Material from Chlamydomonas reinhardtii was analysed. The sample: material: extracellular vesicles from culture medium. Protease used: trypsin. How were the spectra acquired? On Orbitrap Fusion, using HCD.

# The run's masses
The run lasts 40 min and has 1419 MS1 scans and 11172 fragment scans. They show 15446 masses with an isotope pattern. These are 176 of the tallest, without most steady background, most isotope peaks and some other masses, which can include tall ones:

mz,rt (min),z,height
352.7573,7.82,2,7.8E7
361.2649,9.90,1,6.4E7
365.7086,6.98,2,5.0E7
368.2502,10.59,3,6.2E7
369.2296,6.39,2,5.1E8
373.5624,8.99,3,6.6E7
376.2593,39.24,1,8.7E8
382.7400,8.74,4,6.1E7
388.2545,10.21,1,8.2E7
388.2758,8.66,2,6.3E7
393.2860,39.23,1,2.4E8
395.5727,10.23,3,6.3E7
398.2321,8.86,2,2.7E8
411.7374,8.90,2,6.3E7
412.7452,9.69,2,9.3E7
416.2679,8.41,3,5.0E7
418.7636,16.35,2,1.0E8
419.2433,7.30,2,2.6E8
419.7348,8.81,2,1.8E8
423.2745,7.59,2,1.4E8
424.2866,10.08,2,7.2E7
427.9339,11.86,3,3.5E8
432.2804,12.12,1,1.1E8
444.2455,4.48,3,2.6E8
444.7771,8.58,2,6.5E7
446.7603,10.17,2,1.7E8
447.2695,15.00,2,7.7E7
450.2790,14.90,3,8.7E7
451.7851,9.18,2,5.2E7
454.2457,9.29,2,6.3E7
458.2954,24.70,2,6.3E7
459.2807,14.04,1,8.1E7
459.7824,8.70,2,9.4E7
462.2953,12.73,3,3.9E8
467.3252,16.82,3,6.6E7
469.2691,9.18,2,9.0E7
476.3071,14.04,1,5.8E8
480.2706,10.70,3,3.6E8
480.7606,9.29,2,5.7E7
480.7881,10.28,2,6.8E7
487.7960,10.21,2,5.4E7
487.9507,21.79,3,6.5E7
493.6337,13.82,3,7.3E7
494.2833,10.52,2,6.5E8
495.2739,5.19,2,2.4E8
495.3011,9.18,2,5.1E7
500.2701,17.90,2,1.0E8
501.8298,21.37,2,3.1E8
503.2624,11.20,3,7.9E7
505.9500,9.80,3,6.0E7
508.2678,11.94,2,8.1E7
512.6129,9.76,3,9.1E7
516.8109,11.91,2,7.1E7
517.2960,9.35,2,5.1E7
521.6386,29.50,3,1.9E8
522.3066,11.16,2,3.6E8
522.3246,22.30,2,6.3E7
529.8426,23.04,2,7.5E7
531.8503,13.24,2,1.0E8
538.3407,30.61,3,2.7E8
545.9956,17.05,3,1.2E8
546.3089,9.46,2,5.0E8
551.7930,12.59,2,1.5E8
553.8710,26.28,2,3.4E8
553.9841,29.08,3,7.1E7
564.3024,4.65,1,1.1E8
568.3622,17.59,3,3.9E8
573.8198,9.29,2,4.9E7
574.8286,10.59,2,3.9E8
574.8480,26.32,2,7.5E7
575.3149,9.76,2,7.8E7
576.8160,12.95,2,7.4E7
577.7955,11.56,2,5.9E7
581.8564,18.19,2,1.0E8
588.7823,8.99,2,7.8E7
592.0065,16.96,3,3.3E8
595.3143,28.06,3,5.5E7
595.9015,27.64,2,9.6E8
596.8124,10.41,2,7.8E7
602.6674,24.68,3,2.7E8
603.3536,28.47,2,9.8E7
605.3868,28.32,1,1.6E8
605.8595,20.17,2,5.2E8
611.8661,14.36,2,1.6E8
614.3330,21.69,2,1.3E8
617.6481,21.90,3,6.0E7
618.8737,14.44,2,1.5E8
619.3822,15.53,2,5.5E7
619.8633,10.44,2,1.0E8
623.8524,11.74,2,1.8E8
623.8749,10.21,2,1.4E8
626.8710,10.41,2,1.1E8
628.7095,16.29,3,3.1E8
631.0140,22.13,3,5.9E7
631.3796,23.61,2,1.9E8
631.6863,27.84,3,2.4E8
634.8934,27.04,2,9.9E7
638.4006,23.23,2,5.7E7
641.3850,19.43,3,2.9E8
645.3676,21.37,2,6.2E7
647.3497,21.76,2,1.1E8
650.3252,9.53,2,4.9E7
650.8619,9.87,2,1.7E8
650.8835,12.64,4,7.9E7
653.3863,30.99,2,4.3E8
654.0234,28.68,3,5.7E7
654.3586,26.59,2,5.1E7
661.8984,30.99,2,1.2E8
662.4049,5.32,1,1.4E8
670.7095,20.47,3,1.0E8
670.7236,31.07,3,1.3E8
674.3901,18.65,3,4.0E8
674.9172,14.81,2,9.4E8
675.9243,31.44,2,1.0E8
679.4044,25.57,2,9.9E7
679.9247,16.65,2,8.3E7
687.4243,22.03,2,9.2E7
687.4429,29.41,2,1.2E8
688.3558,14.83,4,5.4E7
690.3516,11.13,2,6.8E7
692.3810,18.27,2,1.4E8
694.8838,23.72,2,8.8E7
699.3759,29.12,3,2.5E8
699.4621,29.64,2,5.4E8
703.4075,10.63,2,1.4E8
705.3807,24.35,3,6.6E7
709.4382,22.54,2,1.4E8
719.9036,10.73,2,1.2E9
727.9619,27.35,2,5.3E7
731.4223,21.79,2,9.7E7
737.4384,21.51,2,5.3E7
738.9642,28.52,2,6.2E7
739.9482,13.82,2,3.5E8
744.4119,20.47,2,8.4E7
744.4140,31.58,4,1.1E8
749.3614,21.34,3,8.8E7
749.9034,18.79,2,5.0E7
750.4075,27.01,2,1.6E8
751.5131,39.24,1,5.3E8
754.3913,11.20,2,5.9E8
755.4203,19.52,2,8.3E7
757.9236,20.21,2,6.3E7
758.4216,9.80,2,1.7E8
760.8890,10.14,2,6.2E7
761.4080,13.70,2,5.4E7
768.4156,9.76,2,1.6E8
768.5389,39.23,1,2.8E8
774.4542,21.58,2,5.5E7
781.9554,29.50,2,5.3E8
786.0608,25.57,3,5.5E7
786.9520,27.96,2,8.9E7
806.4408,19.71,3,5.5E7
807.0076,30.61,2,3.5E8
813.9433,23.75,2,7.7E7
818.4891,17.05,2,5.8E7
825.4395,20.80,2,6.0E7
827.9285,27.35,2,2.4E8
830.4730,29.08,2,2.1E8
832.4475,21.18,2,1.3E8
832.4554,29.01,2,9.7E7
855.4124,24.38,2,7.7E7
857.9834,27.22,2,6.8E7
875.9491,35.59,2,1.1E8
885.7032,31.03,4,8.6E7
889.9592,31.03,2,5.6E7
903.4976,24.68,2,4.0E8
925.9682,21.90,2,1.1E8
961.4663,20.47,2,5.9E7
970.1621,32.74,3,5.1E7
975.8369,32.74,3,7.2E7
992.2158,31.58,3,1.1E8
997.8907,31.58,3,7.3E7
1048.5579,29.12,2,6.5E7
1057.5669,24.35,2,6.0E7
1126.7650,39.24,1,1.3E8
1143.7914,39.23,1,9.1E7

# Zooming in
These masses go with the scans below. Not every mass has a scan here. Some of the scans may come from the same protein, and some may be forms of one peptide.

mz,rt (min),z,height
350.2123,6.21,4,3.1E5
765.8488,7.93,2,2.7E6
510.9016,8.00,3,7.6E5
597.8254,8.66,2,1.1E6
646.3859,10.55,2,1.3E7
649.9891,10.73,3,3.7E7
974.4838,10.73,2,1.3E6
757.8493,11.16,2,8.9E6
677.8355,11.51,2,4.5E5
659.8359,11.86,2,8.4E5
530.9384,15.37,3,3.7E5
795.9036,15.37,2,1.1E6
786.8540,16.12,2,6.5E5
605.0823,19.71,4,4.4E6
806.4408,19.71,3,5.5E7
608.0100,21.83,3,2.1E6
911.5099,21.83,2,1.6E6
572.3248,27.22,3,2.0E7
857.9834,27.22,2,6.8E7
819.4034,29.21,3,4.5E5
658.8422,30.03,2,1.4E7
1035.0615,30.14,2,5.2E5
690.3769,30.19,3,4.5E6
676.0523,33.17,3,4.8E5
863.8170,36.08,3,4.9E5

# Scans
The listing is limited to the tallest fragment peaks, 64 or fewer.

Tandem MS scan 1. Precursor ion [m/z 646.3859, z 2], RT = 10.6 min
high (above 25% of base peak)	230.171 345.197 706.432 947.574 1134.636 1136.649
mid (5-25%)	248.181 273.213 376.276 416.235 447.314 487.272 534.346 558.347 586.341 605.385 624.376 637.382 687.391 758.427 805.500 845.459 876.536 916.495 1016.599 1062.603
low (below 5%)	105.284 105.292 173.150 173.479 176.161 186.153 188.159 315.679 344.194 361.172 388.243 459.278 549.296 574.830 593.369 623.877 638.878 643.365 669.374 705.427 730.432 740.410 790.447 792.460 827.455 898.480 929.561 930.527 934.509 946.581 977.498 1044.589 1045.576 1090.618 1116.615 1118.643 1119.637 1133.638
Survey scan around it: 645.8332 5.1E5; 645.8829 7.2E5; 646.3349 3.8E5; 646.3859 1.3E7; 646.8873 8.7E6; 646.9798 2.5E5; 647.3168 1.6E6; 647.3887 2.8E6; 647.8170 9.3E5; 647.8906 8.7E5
Possible identities: {"[+229.1629]-N[+0.9840]AAVTASAK[+229.1629]": 0.99}
Annotation: tag ion 230.171 | b1 345.197 | y1 376.276 | a2 388.243 | b2 416.235 | y2 447.314 | a3 459.278 | b3 487.272 | y3 534.346 | a4 558.347 | b4 586.341 | y4 605.385 | precursor-18^2 637.382 | b5-18 669.374 | b5 687.391 | y5 706.432 | a6 730.432 | b6-18 740.410 | b6 758.427 | y6 805.500 | b7-18 827.455 | b7 845.459 | y7 876.536 | b8-18 898.480 | b8 916.495 | y8-18 929.561 | y8 947.574

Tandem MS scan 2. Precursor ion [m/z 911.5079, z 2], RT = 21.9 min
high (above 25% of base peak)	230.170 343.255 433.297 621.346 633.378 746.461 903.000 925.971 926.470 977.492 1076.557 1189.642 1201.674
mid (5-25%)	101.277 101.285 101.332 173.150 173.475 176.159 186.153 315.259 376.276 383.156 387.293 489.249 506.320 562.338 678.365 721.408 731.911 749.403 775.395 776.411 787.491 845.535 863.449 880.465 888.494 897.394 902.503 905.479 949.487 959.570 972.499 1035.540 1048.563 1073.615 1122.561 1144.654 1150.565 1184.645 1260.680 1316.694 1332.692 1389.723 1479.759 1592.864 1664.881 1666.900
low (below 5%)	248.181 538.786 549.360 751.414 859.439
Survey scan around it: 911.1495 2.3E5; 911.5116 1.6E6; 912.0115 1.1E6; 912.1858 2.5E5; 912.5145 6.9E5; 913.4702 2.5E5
Possible identities: {"[+229.1629]-LYDGANNVIAE[+57.0215]K[+229.1629]": 0.90}
Annotation: tag ion 230.170 | a1 315.259 | b1 343.255 | y1 376.276 | b2 506.320 | y2 562.338 | b3 621.346 | y3 633.378 | b4 678.365 | a5 721.408 | y4 746.461 | b5 749.403 | y5 845.535 | b6 863.449 | precursor-18^2 902.503 | precursor-17^2 903.000 | y6 959.570 | b7 977.492 | a8 1048.563 | y7 1073.615 | b8 1076.557 | y8 1144.654 | y9-17 1184.645 | b9 1189.642 | y9 1201.674 | b10 1260.680 | y10 1316.694 | y11 1479.759

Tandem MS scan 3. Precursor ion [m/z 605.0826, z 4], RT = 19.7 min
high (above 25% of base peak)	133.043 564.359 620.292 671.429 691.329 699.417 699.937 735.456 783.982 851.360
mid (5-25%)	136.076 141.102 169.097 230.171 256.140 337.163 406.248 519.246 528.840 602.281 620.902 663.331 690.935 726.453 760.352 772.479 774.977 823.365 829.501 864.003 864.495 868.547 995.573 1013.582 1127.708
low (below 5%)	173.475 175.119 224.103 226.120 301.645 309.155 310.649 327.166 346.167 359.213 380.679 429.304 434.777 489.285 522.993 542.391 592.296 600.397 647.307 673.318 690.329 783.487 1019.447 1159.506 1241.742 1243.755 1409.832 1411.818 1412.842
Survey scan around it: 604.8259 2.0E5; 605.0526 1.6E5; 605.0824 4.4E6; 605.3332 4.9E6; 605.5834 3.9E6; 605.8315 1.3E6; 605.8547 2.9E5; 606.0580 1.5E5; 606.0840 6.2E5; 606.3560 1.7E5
Possible identities: {"[+229.1629]-EC[+57.0215]TAC[+57.0215]PAGTIAK[+229.1629]PAALTAR": 0.99}
Annotation: immonium C(cam) 133.043 | internal-PA-28 141.102 | internal-PA 169.097 | y1 175.119 | internal-PAG 226.120 | tag ion 230.171 | internal-PAGT 327.166 | b1 359.213 | internal-AK[+229.1629] 429.304 | b2 519.246 | y14^3 522.993 | y8^2 528.840 | internal-IAK[+229.1629] 542.391 | y9^2 564.359 | a3 592.296 | b3-18 602.281 | b3 620.292 | y10^2 620.902 | a4 663.331 | y11^2 671.429 | b4-18 673.318 | y12-18^2 690.935 | b4 691.329 | y7 699.417 | y12^2 699.937 | y13-18^2 726.453 | y13^2 735.456 | y14-18^2 774.977 | y14^2 783.982 | a5 823.365 | b5 851.360 | y15^2 864.003 | b7 1019.447 | y9 1127.708 | b9-18 1159.506

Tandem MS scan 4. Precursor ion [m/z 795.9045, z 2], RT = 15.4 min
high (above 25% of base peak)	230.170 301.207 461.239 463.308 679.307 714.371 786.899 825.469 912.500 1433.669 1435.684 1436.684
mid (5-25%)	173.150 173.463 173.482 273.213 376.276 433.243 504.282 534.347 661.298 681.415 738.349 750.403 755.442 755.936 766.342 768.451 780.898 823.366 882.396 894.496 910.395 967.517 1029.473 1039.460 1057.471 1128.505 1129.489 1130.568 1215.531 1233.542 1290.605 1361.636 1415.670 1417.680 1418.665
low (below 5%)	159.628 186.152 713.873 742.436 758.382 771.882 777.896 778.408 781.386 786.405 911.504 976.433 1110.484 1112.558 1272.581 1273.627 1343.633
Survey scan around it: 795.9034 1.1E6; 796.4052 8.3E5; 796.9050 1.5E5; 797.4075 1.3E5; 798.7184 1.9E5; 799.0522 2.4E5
Possible identities: {"[+229.1629]-AC[+57.0215]W[+31.9898]SGSFASK[+229.1629]": 0.90}
Annotation: tag ion 230.170 | a1 273.213 | b1 301.207 | y1 376.276 | a2 433.243 | b2 461.239 | y2 463.308 | y3 534.347 | b3-18 661.298 | b3 679.307 | y4 681.415 | a4 738.349 | b4 766.342 | y5 768.451 | precursor-18^2 786.899 | b5 823.366 | y6 825.469 | a6 882.396 | y7-18 894.496 | b6 910.395 | y7 912.500 | a7 1029.473 | b7-18 1039.460 | b7 1057.471 | b8-18 1110.484 | y8-18 1112.558 | b8 1128.505 | y8 1130.568 | b9 1215.531 | y9-18 1272.581 | y9 1290.605

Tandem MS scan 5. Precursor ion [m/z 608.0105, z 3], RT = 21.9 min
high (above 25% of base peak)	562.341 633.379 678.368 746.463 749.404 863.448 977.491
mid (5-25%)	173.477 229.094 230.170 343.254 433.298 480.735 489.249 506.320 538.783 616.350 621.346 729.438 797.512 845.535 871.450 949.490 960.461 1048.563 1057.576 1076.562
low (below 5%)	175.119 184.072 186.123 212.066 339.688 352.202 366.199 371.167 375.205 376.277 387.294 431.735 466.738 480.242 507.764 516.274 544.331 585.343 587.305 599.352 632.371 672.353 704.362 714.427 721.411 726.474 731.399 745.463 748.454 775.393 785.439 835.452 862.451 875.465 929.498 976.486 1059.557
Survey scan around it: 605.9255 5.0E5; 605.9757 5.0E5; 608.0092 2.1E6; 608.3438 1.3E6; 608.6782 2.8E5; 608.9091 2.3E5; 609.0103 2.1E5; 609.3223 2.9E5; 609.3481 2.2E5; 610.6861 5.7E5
Same neutral mass as scan 2, at another charge and at about the same time. The peaks in common include scan 2's b6, b7, b8, y1, y2, y3, y4 and y5.
Possible identities: {"[+229.1629]-LYDGANNVIAE[+57.0215]K[+229.1629]": 0.90}
Annotation: internal-NN 229.094 | tag ion 230.170 | b1 343.254 | y1 376.277 | b2 506.320 | y2-18 544.331 | y2 562.341 | y3-17 616.350 | b3 621.346 | y3 633.379 | b4 678.368 | a5 721.411 | y4-17 729.438 | b5-18 731.399 | y4 746.463 | b5 749.404 | a6 835.452 | y5 845.535 | b6 863.448 | b7-17 960.461 | b7 977.491 | a8 1048.563 | b8 1076.562

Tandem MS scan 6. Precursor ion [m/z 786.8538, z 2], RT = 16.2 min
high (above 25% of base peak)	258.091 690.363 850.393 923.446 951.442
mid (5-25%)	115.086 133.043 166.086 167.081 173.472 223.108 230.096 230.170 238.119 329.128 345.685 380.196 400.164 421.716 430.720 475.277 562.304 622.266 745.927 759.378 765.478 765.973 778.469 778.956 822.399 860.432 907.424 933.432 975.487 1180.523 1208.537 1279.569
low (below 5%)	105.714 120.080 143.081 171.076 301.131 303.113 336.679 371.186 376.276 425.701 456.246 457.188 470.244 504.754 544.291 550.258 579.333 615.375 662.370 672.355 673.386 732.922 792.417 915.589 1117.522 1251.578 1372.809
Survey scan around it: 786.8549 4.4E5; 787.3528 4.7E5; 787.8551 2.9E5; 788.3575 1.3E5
Possible identities: {"[+229.1629]-TGSSQC[+57.0215]TPC[+57.0215]AAGF": 0.99}
Annotation: immonium F 120.080 | immonium C(cam) 133.043 | y1 166.086 | y2 223.108 | tag ion 230.170 | internal-C[+57.0215]AA 303.113 | internal-PC[+57.0215]A 329.128 | internal-PC[+57.0215]AA 400.164 | internal-PC[+57.0215]AAG 457.188 | b3 475.277 | b4-18 544.291 | b4 562.304 | y6 622.266 | a5 662.370 | b5-18 672.355 | b5 690.363 | a6 822.399 | b6 850.393 | a7 923.446 | b7-18 933.432 | b7 951.442 | b10 1279.569

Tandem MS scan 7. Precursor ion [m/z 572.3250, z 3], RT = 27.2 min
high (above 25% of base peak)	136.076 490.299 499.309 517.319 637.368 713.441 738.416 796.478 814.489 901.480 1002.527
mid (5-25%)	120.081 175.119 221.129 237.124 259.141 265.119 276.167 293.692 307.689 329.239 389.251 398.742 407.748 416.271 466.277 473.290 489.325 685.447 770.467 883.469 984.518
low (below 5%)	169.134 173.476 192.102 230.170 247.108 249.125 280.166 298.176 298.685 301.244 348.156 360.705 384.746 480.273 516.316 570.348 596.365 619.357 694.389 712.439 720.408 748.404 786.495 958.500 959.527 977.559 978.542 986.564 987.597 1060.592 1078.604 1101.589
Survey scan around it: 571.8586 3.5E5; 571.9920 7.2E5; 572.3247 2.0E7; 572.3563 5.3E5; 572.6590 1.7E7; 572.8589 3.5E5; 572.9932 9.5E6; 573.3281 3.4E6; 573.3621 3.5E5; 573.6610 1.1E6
Possible identities: {"[+229.1629]-VSTPVTYTFTITR": 0.99}
Annotation: immonium F 120.081 | immonium Y 136.076 | y1 175.119 | internal-TF-28 221.129 | tag ion 230.170 | internal-TY-28 237.124 | internal-TY-18 247.108 | internal-TF 249.125 | y2-17 259.141 | internal-TY 265.119 | y2 276.167 | internal-TPV-18 280.166 | internal-TPV 298.176 | a1 301.244 | b1 329.239 | y6-18^2 360.705 | y3 389.251 | b2 416.271 | a3 489.325 | y4 490.299 | b3-18 499.309 | b3 517.319 | b4-18 596.365 | y5-18 619.357 | y5 637.368 | a5 685.447 | b5 713.441 | y6-18 720.408 | y6 738.416 | a6 786.495 | b6-18 796.478 | b6 814.489 | y7-18 883.469 | y7 901.480 | b7 977.559 | y8-18 984.518 | y8 1002.527 | b8-18 1060.592 | b8 1078.604 | y9 1101.589

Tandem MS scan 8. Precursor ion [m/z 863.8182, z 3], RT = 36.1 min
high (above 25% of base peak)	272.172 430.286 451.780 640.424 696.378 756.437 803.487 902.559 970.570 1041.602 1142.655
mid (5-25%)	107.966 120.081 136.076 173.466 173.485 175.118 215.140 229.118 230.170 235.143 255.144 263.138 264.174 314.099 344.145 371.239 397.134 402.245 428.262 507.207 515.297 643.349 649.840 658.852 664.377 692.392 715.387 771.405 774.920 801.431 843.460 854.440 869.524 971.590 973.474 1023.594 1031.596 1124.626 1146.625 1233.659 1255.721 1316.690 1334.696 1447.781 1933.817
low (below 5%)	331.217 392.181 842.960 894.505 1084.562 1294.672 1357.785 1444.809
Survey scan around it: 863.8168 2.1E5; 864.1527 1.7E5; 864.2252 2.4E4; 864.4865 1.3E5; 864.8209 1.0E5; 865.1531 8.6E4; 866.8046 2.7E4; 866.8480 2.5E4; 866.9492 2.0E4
Possible identities: {"[+229.1629]-TVPIYVEDSTLTATLLQSGVPR": 0.99}
Annotation: immonium Y 136.076 | y1 175.118 | internal-TL 215.140 | internal-VE 229.118 | tag ion 230.170 | internal-YV-28 235.143 | y2-17 255.144 | internal-YV 263.138 | y2 272.172 | b1 331.217 | internal-VED 344.145 | y3 371.239 | internal-YVE 392.181 | y4 428.262 | b2 430.286 | internal-YVED 507.207 | y5 515.297 | b4 640.424 | y6 643.349 | y7 756.437 | y15-17^2 771.405 | b5 803.487 | y8 869.524 | b6 902.559 | y9 970.570 | y10-18 1023.594 | b7 1031.596 | y10 1041.602 | y11-18 1124.626 | y11 1142.655 | b8 1146.625 | b9 1233.659 | y12 1255.721 | b10-18 1316.690 | b10 1334.696 | b11 1447.781

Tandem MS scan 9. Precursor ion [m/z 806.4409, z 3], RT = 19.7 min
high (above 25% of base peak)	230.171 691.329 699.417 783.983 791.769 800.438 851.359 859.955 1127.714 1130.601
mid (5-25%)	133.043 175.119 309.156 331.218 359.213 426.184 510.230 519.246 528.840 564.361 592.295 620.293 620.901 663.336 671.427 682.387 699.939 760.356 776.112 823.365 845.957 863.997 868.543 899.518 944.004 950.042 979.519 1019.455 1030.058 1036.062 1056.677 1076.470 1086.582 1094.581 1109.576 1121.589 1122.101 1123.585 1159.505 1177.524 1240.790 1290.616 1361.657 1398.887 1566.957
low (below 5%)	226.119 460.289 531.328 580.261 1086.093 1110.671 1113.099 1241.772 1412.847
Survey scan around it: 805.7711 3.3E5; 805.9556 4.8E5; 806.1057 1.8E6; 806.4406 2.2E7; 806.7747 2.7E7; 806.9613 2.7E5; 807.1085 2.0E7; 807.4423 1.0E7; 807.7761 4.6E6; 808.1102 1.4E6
The same neutral mass as scan 3, in a different charge state and at about the same time. Recurring here: that scan's y8^2, y9, y9^2, y10^2, y11^2, y12^2, y14^2 and y15^2.
Possible identities: {"[+229.1629]-EC[+57.0215]TAC[+57.0215]PAGTIAK[+229.1629]PAALTAR": 0.99}
Annotation: immonium C(cam) 133.043 | y1 175.119 | internal-PAG 226.119 | tag ion 230.171 | a1 331.218 | b1 359.213 | y4 460.289 | b2 519.246 | y8^2 528.840 | y5 531.328 | y9^2 564.361 | a3 592.295 | b3 620.293 | y10^2 620.901 | a4 663.336 | y11^2 671.427 | y7-17 682.387 | b4 691.329 | y7 699.417 | y12^2 699.939 | y14^2 783.983 | precursor-18^3 800.438 | a5 823.365 | b5 851.359 | b12^2 859.955 | y15^2 863.997 | y16^2 899.518 | b14^2 944.004 | y17^2 950.042 | b15^2 979.519 | b7 1019.455 | y18^2 1030.058 | b16^2 1036.062 | y8 1056.677 | b8 1076.470 | b17^2 1086.582 | b18-18^2 1113.099 | b18^2 1122.101 | y9 1127.714 | b9-18 1159.505 | b9 1177.524 | y10 1240.790 | b10 1290.616 | b11 1361.657 | y14 1566.957

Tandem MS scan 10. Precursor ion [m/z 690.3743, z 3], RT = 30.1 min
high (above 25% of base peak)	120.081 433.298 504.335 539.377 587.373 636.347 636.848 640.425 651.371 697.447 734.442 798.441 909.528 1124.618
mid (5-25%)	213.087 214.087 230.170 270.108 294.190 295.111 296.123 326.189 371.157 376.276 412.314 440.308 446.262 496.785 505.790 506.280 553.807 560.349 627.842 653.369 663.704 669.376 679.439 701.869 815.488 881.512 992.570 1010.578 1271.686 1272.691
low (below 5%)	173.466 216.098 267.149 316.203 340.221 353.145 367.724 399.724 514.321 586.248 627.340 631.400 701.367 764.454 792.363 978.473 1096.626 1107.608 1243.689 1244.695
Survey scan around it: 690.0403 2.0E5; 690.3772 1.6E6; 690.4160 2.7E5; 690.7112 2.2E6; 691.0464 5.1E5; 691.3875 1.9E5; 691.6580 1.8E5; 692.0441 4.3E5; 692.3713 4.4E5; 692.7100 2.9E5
Possible identities: {"[+229.1629]-PIVTGPDTNFFM[+15.9949]AGK[+229.1629]": 0.99}
Annotation: immonium F 120.081 | internal-PD 213.087 | internal-TN 216.098 | tag ion 230.170 | internal-GPD 270.108 | y4-64^2 294.190 | internal-FM[+15.9949] 295.111 | y4^2 326.189 | y5-64^2 367.724 | internal-TGPD 371.157 | y1 376.276 | y5^2 399.724 | a2 412.314 | y2 433.298 | b2 440.308 | y3 504.335 | b3 539.377 | y4-64 587.373 | b4 640.425 | y4 651.371 | b5-18 679.439 | b5 697.447 | y5-64 734.442 | y5 798.441 | y6-64 881.512 | b7 909.528 | b8-18 992.570 | b8 1010.578 | a9 1096.626 | b9 1124.618 | a10 1243.689 | a10 13C 1244.695 | b10 1271.686 | b10 13C 1272.691

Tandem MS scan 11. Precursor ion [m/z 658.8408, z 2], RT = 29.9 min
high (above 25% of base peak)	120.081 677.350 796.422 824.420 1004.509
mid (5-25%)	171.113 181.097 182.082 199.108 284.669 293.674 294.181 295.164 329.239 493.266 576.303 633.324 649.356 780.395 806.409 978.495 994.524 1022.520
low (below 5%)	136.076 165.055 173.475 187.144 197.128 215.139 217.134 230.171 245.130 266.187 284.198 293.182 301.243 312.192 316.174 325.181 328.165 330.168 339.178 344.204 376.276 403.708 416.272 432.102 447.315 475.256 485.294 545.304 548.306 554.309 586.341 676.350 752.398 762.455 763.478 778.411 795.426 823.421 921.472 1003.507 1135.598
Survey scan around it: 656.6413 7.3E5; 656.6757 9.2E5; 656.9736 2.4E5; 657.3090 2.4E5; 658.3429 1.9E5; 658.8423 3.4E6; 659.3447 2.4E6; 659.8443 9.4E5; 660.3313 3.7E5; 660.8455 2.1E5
Possible identities: {"[+229.1629]-VSC[+57.0215]TFPTLY": 0.99}
Annotation: immonium F 120.081 | immonium Y 136.076 | internal-PT-28 171.113 | internal-PT-18 181.097 | y1 182.082 | internal-TL-28 187.144 | internal-TL-18 197.128 | internal-PT 199.108 | internal-TL 215.139 | internal-FP-28 217.134 | tag ion 230.171 | internal-FP 245.130 | internal-PTL-18 294.181 | y2 295.164 | a1 301.243 | internal-PTL 312.192 | b1 329.239 | b2 416.272 | y4-18 475.256 | y4 493.266 | a3 548.306 | b3 576.303 | a4 649.356 | b4 677.350 | a5 796.422 | b5-18 806.409 | b5 824.420 | b6 921.472 | a7 994.524 | b7-18 1004.509 | b7 1022.520 | b8 1135.598

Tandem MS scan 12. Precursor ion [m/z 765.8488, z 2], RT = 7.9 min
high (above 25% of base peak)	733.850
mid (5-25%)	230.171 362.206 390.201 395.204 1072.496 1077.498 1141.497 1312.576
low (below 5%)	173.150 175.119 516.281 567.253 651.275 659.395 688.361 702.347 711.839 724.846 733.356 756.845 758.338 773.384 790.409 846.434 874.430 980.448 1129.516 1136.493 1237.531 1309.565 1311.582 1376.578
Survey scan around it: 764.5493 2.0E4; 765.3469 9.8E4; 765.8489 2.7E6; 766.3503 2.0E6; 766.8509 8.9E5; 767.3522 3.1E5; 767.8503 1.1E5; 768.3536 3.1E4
Possible identities: {"[+229.1629]-C[+57.0215]PGGTATM[+15.9949]DGYR": 0.99}
Annotation: y1 175.119 | tag ion 230.171 | a1 362.206 | b1 390.201 | y3 395.204 | a3 516.281 | b5 702.347 | precursor-64^2 733.850 | precursor-18^2 756.845 | b6 773.384 | a7 846.434 | b7 874.430 | y10-64 980.448 | b9-64 1072.496 | y11-64 1077.498 | b10-64 1129.516 | b9 1136.493 | y11 1141.497

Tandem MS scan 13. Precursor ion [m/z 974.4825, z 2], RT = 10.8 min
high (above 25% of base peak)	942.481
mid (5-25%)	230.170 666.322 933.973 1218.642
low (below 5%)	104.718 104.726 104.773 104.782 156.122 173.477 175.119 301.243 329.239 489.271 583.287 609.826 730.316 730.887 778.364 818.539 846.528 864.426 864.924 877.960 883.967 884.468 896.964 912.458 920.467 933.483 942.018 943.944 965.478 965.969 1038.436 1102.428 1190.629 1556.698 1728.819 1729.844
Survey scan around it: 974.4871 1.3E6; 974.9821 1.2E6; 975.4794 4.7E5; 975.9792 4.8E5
Possible identities: {"[+229.1629]-VC[+57.0215]K[+229.1629]PC[+57.0215]DM[+15.9949]GTYSR": 0.99}
Annotation: y1 175.119 | tag ion 230.170 | a1 301.243 | b1 329.239 | b2 489.271 | y5 583.287 | b6^2 609.826 | y6-64 666.322 | y6 730.316 | a3 818.539 | b3 846.528 | precursor-64^2 942.481 | precursor-18^2 965.478 | precursor-17^2 965.969 | y9-64 1038.436 | y9 1102.428 | b6 1218.642

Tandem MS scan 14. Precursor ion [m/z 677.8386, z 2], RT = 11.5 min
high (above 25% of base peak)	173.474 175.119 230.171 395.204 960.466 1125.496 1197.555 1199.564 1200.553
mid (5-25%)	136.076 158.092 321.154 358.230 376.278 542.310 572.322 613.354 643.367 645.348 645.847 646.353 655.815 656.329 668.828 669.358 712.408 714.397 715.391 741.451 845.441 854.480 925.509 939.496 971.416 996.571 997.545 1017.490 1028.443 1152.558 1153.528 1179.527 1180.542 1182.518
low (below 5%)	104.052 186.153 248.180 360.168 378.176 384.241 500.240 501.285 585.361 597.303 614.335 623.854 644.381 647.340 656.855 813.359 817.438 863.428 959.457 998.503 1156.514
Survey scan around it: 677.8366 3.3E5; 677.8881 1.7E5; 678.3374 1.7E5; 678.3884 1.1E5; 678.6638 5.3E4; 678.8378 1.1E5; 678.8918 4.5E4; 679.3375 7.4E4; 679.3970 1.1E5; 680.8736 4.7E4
Compared with scan 12, the neutral mass is about 176.02 Da lighter. The peaks in common include that scan's y1 and y3. Shifted by that mass: scan 12's b9 to 960.466 (b8 here).
Possible identities: {"[+229.1629]-PGGTATMDGYR": 0.99}
Annotation: immonium M 104.052 | immonium Y 136.076 | y1-17 158.092 | y1 175.119 | tag ion 230.171 | y2-17 321.154 | y3-17 378.176 | b2 384.241 | y3 395.204 | b4 542.310 | b5 613.354 | precursor-18^2 668.828 | b6 714.397 | y7 813.359 | b7 845.441 | b8 960.466 | y9 971.416 | b9 1017.490 | y10 1028.443 | a10 1152.558 | b10 1180.542

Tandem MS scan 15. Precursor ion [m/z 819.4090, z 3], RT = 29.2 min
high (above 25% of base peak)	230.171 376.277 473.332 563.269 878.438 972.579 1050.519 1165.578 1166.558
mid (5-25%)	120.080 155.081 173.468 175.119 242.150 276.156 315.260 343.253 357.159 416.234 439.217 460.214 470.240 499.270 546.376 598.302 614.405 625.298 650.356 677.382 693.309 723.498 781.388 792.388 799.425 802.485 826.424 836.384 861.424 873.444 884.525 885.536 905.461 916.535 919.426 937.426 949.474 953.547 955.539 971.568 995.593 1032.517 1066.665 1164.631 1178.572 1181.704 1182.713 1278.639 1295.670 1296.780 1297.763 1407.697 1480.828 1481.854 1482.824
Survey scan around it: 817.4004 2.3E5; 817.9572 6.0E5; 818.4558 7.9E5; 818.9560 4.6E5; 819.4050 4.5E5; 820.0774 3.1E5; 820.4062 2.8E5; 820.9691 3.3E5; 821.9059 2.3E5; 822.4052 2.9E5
Possible identities: {"[+229.1629]-ADM[+15.9949]W[+15.9949]ATIQLDTAPGVFESSR": 0.40}
Annotation: immonium F 120.080 | y1 175.119 | tag ion 230.171 | b2 416.234 | y4-18 460.214 | b3-64 499.270 | b3 563.269 | y5 625.298 | y7 781.388 | b5 836.384 | y8-17 861.424 | y8 878.438 | b6-18 919.426 | b6 937.426 | y9 949.474 | b7-18 1032.517 | b7 1050.519 | b8 1178.572 | y12 1278.639

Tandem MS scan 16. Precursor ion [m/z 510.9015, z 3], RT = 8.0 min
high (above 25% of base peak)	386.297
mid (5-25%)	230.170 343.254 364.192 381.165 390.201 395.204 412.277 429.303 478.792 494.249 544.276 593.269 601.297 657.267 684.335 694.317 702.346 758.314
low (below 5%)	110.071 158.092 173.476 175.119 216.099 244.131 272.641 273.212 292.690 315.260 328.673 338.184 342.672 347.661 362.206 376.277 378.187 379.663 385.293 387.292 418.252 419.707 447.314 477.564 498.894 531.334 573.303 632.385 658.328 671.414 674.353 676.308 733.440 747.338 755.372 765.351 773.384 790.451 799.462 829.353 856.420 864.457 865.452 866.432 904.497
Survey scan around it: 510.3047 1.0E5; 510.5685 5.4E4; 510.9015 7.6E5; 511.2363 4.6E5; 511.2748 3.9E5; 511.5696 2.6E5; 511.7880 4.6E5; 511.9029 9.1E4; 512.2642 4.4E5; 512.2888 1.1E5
Same neutral mass as scan 12, at another charge and at about the same time. The peaks in common include scan 12's b1, b5, b6, y1 and y3.
Possible identities: {"[+229.1629]-C[+57.0215]PGGTATM[+15.9949]DGYR": 0.99}
Annotation: y1-17 158.092 | y1 175.119 | internal-GGT 216.099 | tag ion 230.170 | y2 338.184 | y6-64^2 347.661 | a1 362.206 | y6^2 379.663 | b1 390.201 | y3 395.204 | b3 544.276 | a4 573.303 | y5-64 593.269 | b4 601.297 | y5 657.267 | a5 674.353 | b5-18 684.335 | y6-64 694.317 | b5 702.346 | b6-18 755.372 | y6 758.314 | y7-64 765.351 | b6 773.384 | y7 829.353 | b7-18 856.420

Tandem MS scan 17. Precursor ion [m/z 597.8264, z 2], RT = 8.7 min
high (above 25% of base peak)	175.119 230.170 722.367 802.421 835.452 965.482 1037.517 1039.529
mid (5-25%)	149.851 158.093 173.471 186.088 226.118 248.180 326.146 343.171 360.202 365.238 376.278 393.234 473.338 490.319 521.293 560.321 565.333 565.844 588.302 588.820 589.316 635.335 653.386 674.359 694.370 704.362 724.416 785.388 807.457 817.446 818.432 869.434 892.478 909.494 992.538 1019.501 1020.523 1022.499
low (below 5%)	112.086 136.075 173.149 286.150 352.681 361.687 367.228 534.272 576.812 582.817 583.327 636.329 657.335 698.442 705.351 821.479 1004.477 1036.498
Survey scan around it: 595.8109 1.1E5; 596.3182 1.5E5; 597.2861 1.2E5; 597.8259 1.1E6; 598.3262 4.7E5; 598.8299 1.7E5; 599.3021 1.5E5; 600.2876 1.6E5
Possible identities: {"[+229.1629]-YQNSIGQR": 0.99}
Annotation: immonium R-17 112.086 | immonium Y 136.075 | y1-17 158.093 | y1 175.119 | internal-GQ 186.088 | tag ion 230.170 | y2-17 286.150 | y3-17 343.171 | y3 360.202 | a1 365.238 | b1 393.234 | b2 521.293 | y5 560.321 | precursor-18^2 588.820 | precursor-17^2 589.316 | b3 635.335 | y6-17 657.335 | y6 674.359 | a4 694.370 | b4-18 704.362 | b4-17 705.351 | b4 722.367 | y7-17 785.388 | y7 802.421 | a5 807.457 | b5-18 817.446 | b5-17 818.432 | b5 835.452 | b6 892.478 | a7 992.538 | b7 1020.523

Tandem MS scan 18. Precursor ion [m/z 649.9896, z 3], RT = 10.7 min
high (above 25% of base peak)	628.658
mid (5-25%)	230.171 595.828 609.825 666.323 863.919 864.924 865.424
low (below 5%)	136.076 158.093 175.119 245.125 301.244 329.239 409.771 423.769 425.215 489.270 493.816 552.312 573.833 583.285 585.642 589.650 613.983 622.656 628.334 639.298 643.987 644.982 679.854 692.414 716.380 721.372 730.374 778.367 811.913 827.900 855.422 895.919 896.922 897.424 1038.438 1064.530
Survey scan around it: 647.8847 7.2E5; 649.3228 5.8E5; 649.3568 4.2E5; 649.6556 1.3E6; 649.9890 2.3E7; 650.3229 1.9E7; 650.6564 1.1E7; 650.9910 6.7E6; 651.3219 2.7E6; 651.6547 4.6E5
Same neutral mass as scan 13, in a different charge state and at about the same time. The peaks in common include scan 13's b1, b2, b6^2, y1 and y5.
Possible identities: {"[+229.1629]-VC[+57.0215]K[+229.1629]PC[+57.0215]DM[+15.9949]GTYSR": 0.99}
Annotation: immonium Y 136.076 | y1-17 158.093 | y1 175.119 | tag ion 230.171 | y2-17 245.125 | a1 301.244 | b1 329.239 | b3^2 423.769 | y3 425.215 | b2 489.270 | b5^2 552.312 | y5 583.285 | b6^2 609.825 | precursor-64^3 628.658 | precursor-18^3 643.987 | y6-64 666.323 | y9-64 1038.438

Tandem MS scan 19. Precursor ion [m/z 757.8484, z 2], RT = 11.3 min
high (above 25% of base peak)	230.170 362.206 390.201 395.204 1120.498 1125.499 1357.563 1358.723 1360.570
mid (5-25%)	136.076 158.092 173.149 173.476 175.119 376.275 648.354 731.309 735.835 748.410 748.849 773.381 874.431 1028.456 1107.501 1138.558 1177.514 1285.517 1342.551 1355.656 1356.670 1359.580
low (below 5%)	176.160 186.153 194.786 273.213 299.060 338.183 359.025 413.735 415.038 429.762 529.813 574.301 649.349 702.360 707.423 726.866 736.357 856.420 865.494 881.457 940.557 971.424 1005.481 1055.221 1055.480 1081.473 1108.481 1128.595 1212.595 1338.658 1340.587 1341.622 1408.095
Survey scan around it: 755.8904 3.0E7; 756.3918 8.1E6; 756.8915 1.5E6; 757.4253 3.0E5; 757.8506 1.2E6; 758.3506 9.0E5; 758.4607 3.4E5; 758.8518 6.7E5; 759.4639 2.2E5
Compared with scan 16, the neutral mass is about 16.00 Da lighter. The peaks in common include that scan's b1, b6, y1, y2 and y3.
Possible identities: {"[+229.1629]-C[+57.0215]PGGTATMDGYR": 0.99}
Annotation: immonium Y 136.076 | y1-17 158.092 | y1 175.119 | tag ion 230.170 | y2 338.183 | a1 362.206 | b1 390.201 | y3 395.204 | precursor-18^2 748.849 | b6 773.381 | b7-18 856.420 | b7 874.431 | y9 971.424 | b8 1005.481 | y10 1028.456 | y11-18 1107.501 | y11-17 1108.481 | b9 1120.498 | y11 1125.499 | b10 1177.514 | b11 1340.587

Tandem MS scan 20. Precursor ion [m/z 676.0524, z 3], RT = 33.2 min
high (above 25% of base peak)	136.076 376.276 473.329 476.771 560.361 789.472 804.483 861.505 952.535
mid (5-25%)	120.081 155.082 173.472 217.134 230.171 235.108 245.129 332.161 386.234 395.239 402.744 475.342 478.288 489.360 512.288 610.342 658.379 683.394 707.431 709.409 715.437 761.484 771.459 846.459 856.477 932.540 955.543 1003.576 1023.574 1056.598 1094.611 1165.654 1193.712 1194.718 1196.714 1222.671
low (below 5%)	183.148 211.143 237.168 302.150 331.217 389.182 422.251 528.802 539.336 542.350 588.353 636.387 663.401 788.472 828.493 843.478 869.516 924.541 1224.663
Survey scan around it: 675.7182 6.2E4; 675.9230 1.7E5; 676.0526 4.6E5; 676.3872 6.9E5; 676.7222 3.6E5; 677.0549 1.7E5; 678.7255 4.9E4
Possible identities: {"[+229.1629]-TFPTLYAAAGPFSPK[+229.1629]": 0.99}
Annotation: immonium F 120.081 | immonium Y 136.076 | internal-GP 155.082 | internal-FP-28 217.134 | tag ion 230.171 | internal-YA 235.108 | y2^2 237.168 | internal-FP 245.129 | internal-GPF 302.150 | b1 331.217 | internal-PFS 332.161 | y1 376.276 | internal-GPFS 389.182 | y5^2 402.744 | y6-18^2 422.251 | y2 473.329 | b2 478.288 | y9-18^2 528.802 | y3-18 542.350 | y3 560.361 | y10-18^2 610.342 | b4-18 658.379 | y4 707.431 | b5-18 771.459 | b5 789.472 | y5 804.483 | y6 861.505 | a6 924.541 | y7 932.540 | b6 952.535 | y8 1003.576 | b7 1023.574 | y9-18 1056.598 | b8 1094.611 | b9 1165.654 | b10 1222.671

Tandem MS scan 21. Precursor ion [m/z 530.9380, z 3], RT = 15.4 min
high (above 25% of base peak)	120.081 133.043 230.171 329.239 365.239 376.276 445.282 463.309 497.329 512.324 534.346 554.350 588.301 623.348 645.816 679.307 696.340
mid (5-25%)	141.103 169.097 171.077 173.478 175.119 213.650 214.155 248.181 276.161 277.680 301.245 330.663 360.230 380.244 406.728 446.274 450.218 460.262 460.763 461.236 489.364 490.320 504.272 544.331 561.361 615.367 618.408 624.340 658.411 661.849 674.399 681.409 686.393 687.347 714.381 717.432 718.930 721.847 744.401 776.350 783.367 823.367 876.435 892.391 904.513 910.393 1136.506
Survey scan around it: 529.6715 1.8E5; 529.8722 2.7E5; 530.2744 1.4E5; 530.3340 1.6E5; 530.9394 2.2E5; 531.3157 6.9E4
The same neutral mass as scan 4, in a different charge state and at about the same time. Shared peaks include that scan's b2, b3, b5, b6, y1, y2, y3 and y4.
Possible identities: {"[+229.1629]-AC[+57.0215]W[+31.9898]SGSFASK[+229.1629]": 0.90}
Annotation: immonium F 120.081 | immonium C(cam) 133.043 | tag ion 230.171 | y1 376.276 | y2-17 446.274 | b2 461.236 | y2 463.309 | y3 534.346 | b3 679.307 | y4 681.409 | b5 823.367 | b6-18 892.391 | b6 910.393

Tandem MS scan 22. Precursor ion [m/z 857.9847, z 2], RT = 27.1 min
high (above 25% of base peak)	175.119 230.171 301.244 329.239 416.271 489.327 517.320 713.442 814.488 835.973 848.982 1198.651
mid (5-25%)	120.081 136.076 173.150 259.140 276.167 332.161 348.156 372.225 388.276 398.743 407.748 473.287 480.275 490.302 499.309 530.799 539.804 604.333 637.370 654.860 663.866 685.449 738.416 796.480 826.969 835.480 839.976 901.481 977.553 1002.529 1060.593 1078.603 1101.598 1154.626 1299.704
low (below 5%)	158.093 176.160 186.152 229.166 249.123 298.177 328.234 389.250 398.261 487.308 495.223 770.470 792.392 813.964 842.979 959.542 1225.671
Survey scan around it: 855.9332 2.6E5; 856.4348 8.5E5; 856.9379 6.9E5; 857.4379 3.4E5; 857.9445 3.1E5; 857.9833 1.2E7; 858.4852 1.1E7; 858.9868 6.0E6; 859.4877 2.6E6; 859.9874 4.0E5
Same neutral mass as scan 7, in a different charge state and at about the same time. Recurring here: scan 7's y2, y3, y4, y5, y6, y7, y8 and y9.
Possible identities: {"[+229.1629]-VSTPVTYTFTITR": 0.99}
Annotation: immonium F 120.081 | immonium Y 136.076 | y1-17 158.093 | y1 175.119 | tag ion 230.171 | internal-TF 249.123 | y2-17 259.140 | y2 276.167 | internal-TPV 298.177 | a1 301.244 | b1 329.239 | y3-17 372.225 | a2 388.276 | y3 389.250 | b2-18 398.261 | b2 416.271 | a3 489.327 | y4 490.302 | b3-18 499.309 | b3 517.320 | y5 637.370 | a5 685.449 | b5 713.442 | y6 738.416 | b6-18 796.480 | b6 814.488 | precursor-18^2 848.982 | y7 901.481 | b7-18 959.542 | b7 977.553 | y8 1002.529 | b8-18 1060.593 | b8 1078.603 | y9 1101.598 | y10 1198.651 | b9 1225.671 | y11 1299.704

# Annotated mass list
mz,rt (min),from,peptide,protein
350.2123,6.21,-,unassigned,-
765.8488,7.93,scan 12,[+229.1629]-C[+57.0215]PGGTATM[+15.9949]DGYR,Tyrosine-protein kinase ephrin type A/B receptor-like domain-containing protein (A8J9H7)
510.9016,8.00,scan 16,[+229.1629]-C[+57.0215]PGGTATM[+15.9949]DGYR,Tyrosine-protein kinase ephrin type A/B receptor-like domain-containing protein (A8J9H7)
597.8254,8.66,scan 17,[+229.1629]-YQNSIGQR,Tyrosine-protein kinase ephrin type A/B receptor-like domain-containing protein (A8J9H7)
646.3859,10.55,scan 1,[+229.1629]-N[+0.9840]AAVTASAK[+229.1629],Tyrosine-protein kinase ephrin type A/B receptor-like domain-containing protein (A8J9H7)
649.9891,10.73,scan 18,[+229.1629]-VC[+57.0215]K[+229.1629]PC[+57.0215]DM[+15.9949]GTYSR,Tyrosine-protein kinase ephrin type A/B receptor-like domain-containing protein (A8J9H7)
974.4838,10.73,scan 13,[+229.1629]-VC[+57.0215]K[+229.1629]PC[+57.0215]DM[+15.9949]GTYSR,Tyrosine-protein kinase ephrin type A/B receptor-like domain-containing protein (A8J9H7)
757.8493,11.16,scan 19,[+229.1629]-C[+57.0215]PGGTATMDGYR,Tyrosine-protein kinase ephrin type A/B receptor-like domain-containing protein (A8J9H7)
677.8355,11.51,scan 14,[+229.1629]-PGGTATMDGYR,Tyrosine-protein kinase ephrin type A/B receptor-like domain-containing protein (A8J9H7)
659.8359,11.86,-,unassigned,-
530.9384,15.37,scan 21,[+229.1629]-AC[+57.0215]W[+31.9898]SGSFASK[+229.1629],Tyrosine-protein kinase ephrin type A/B receptor-like domain-containing protein (A8J9H7)
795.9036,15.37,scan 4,[+229.1629]-AC[+57.0215]W[+31.9898]SGSFASK[+229.1629],Tyrosine-protein kinase ephrin type A/B receptor-like domain-containing protein (A8J9H7)
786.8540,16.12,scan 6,[+229.1629]-TGSSQC[+57.0215]TPC[+57.0215]AAGF,Tyrosine-protein kinase ephrin type A/B receptor-like domain-containing protein (A8J9H7)
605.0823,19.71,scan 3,[+229.1629]-EC[+57.0215]TAC[+57.0215]PAGTIAK[+229.1629]PAALTAR,Tyrosine-protein kinase ephrin type A/B receptor-like domain-containing protein (A8J9H7)
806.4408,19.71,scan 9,[+229.1629]-EC[+57.0215]TAC[+57.0215]PAGTIAK[+229.1629]PAALTAR,Tyrosine-protein kinase ephrin type A/B receptor-like domain-containing protein (A8J9H7)
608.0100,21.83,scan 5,[+229.1629]-LYDGANNVIAE[+57.0215]K[+229.1629],Tyrosine-protein kinase ephrin type A/B receptor-like domain-containing protein (A8J9H7)
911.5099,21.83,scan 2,[+229.1629]-LYDGANNVIAE[+57.0215]K[+229.1629],Tyrosine-protein kinase ephrin type A/B receptor-like domain-containing protein (A8J9H7)
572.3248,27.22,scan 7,[+229.1629]-VSTPVTYTFTITR,Tyrosine-protein kinase ephrin type A/B receptor-like domain-containing protein (A8J9H7)
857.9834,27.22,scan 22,[+229.1629]-VSTPVTYTFTITR,Tyrosine-protein kinase ephrin type A/B receptor-like domain-containing protein (A8J9H7)
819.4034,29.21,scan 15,[+229.1629]-ADM[+15.9949]W[+15.9949]ATIQLDTAPGVFESSR (only a guess),"Tyrosine-protein kinase ephrin type A/B receptor-like domain-containing protein (A8J9H7), if the peptide is right"
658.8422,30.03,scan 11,[+229.1629]-VSC[+57.0215]TFPTLY,Tyrosine-protein kinase ephrin type A/B receptor-like domain-containing protein (A8J9H7)
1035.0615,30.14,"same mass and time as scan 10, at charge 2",[+229.1629]-PIVTGPDTNFFM[+15.9949]AGK[+229.1629],Tyrosine-protein kinase ephrin type A/B receptor-like domain-containing protein (A8J9H7)
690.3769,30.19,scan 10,[+229.1629]-PIVTGPDTNFFM[+15.9949]AGK[+229.1629],Tyrosine-protein kinase ephrin type A/B receptor-like domain-containing protein (A8J9H7)
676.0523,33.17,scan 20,[+229.1629]-TFPTLYAAAGPFSPK[+229.1629],Tyrosine-protein kinase ephrin type A/B receptor-like domain-containing protein (A8J9H7)
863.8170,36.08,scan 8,[+229.1629]-TVPIYVEDSTLTATLLQSGVPR,Tyrosine-protein kinase ephrin type A/B receptor-like domain-containing protein (A8J9H7)

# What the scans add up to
- Scans 1, 2, 3, 4, 5, 6, 7, 8, 9, 10, 11, 12, 13, 14, 16, 17, 18, 19, 20, 21 and 22: 14 peptides of Tyrosine-protein kinase ephrin type A/B receptor-like domain-containing protein (CHLRE_16g650600v5, A8J9H7). These scans cover residues 146-167, 363-374, 778-786, 878-890, 1108-1125, 1216-1227, 1243-1261, 1528-1542, 1612-1621, 1705-1724 and 1742-1754 of its 1987 residues. Scan 15 may belong here too.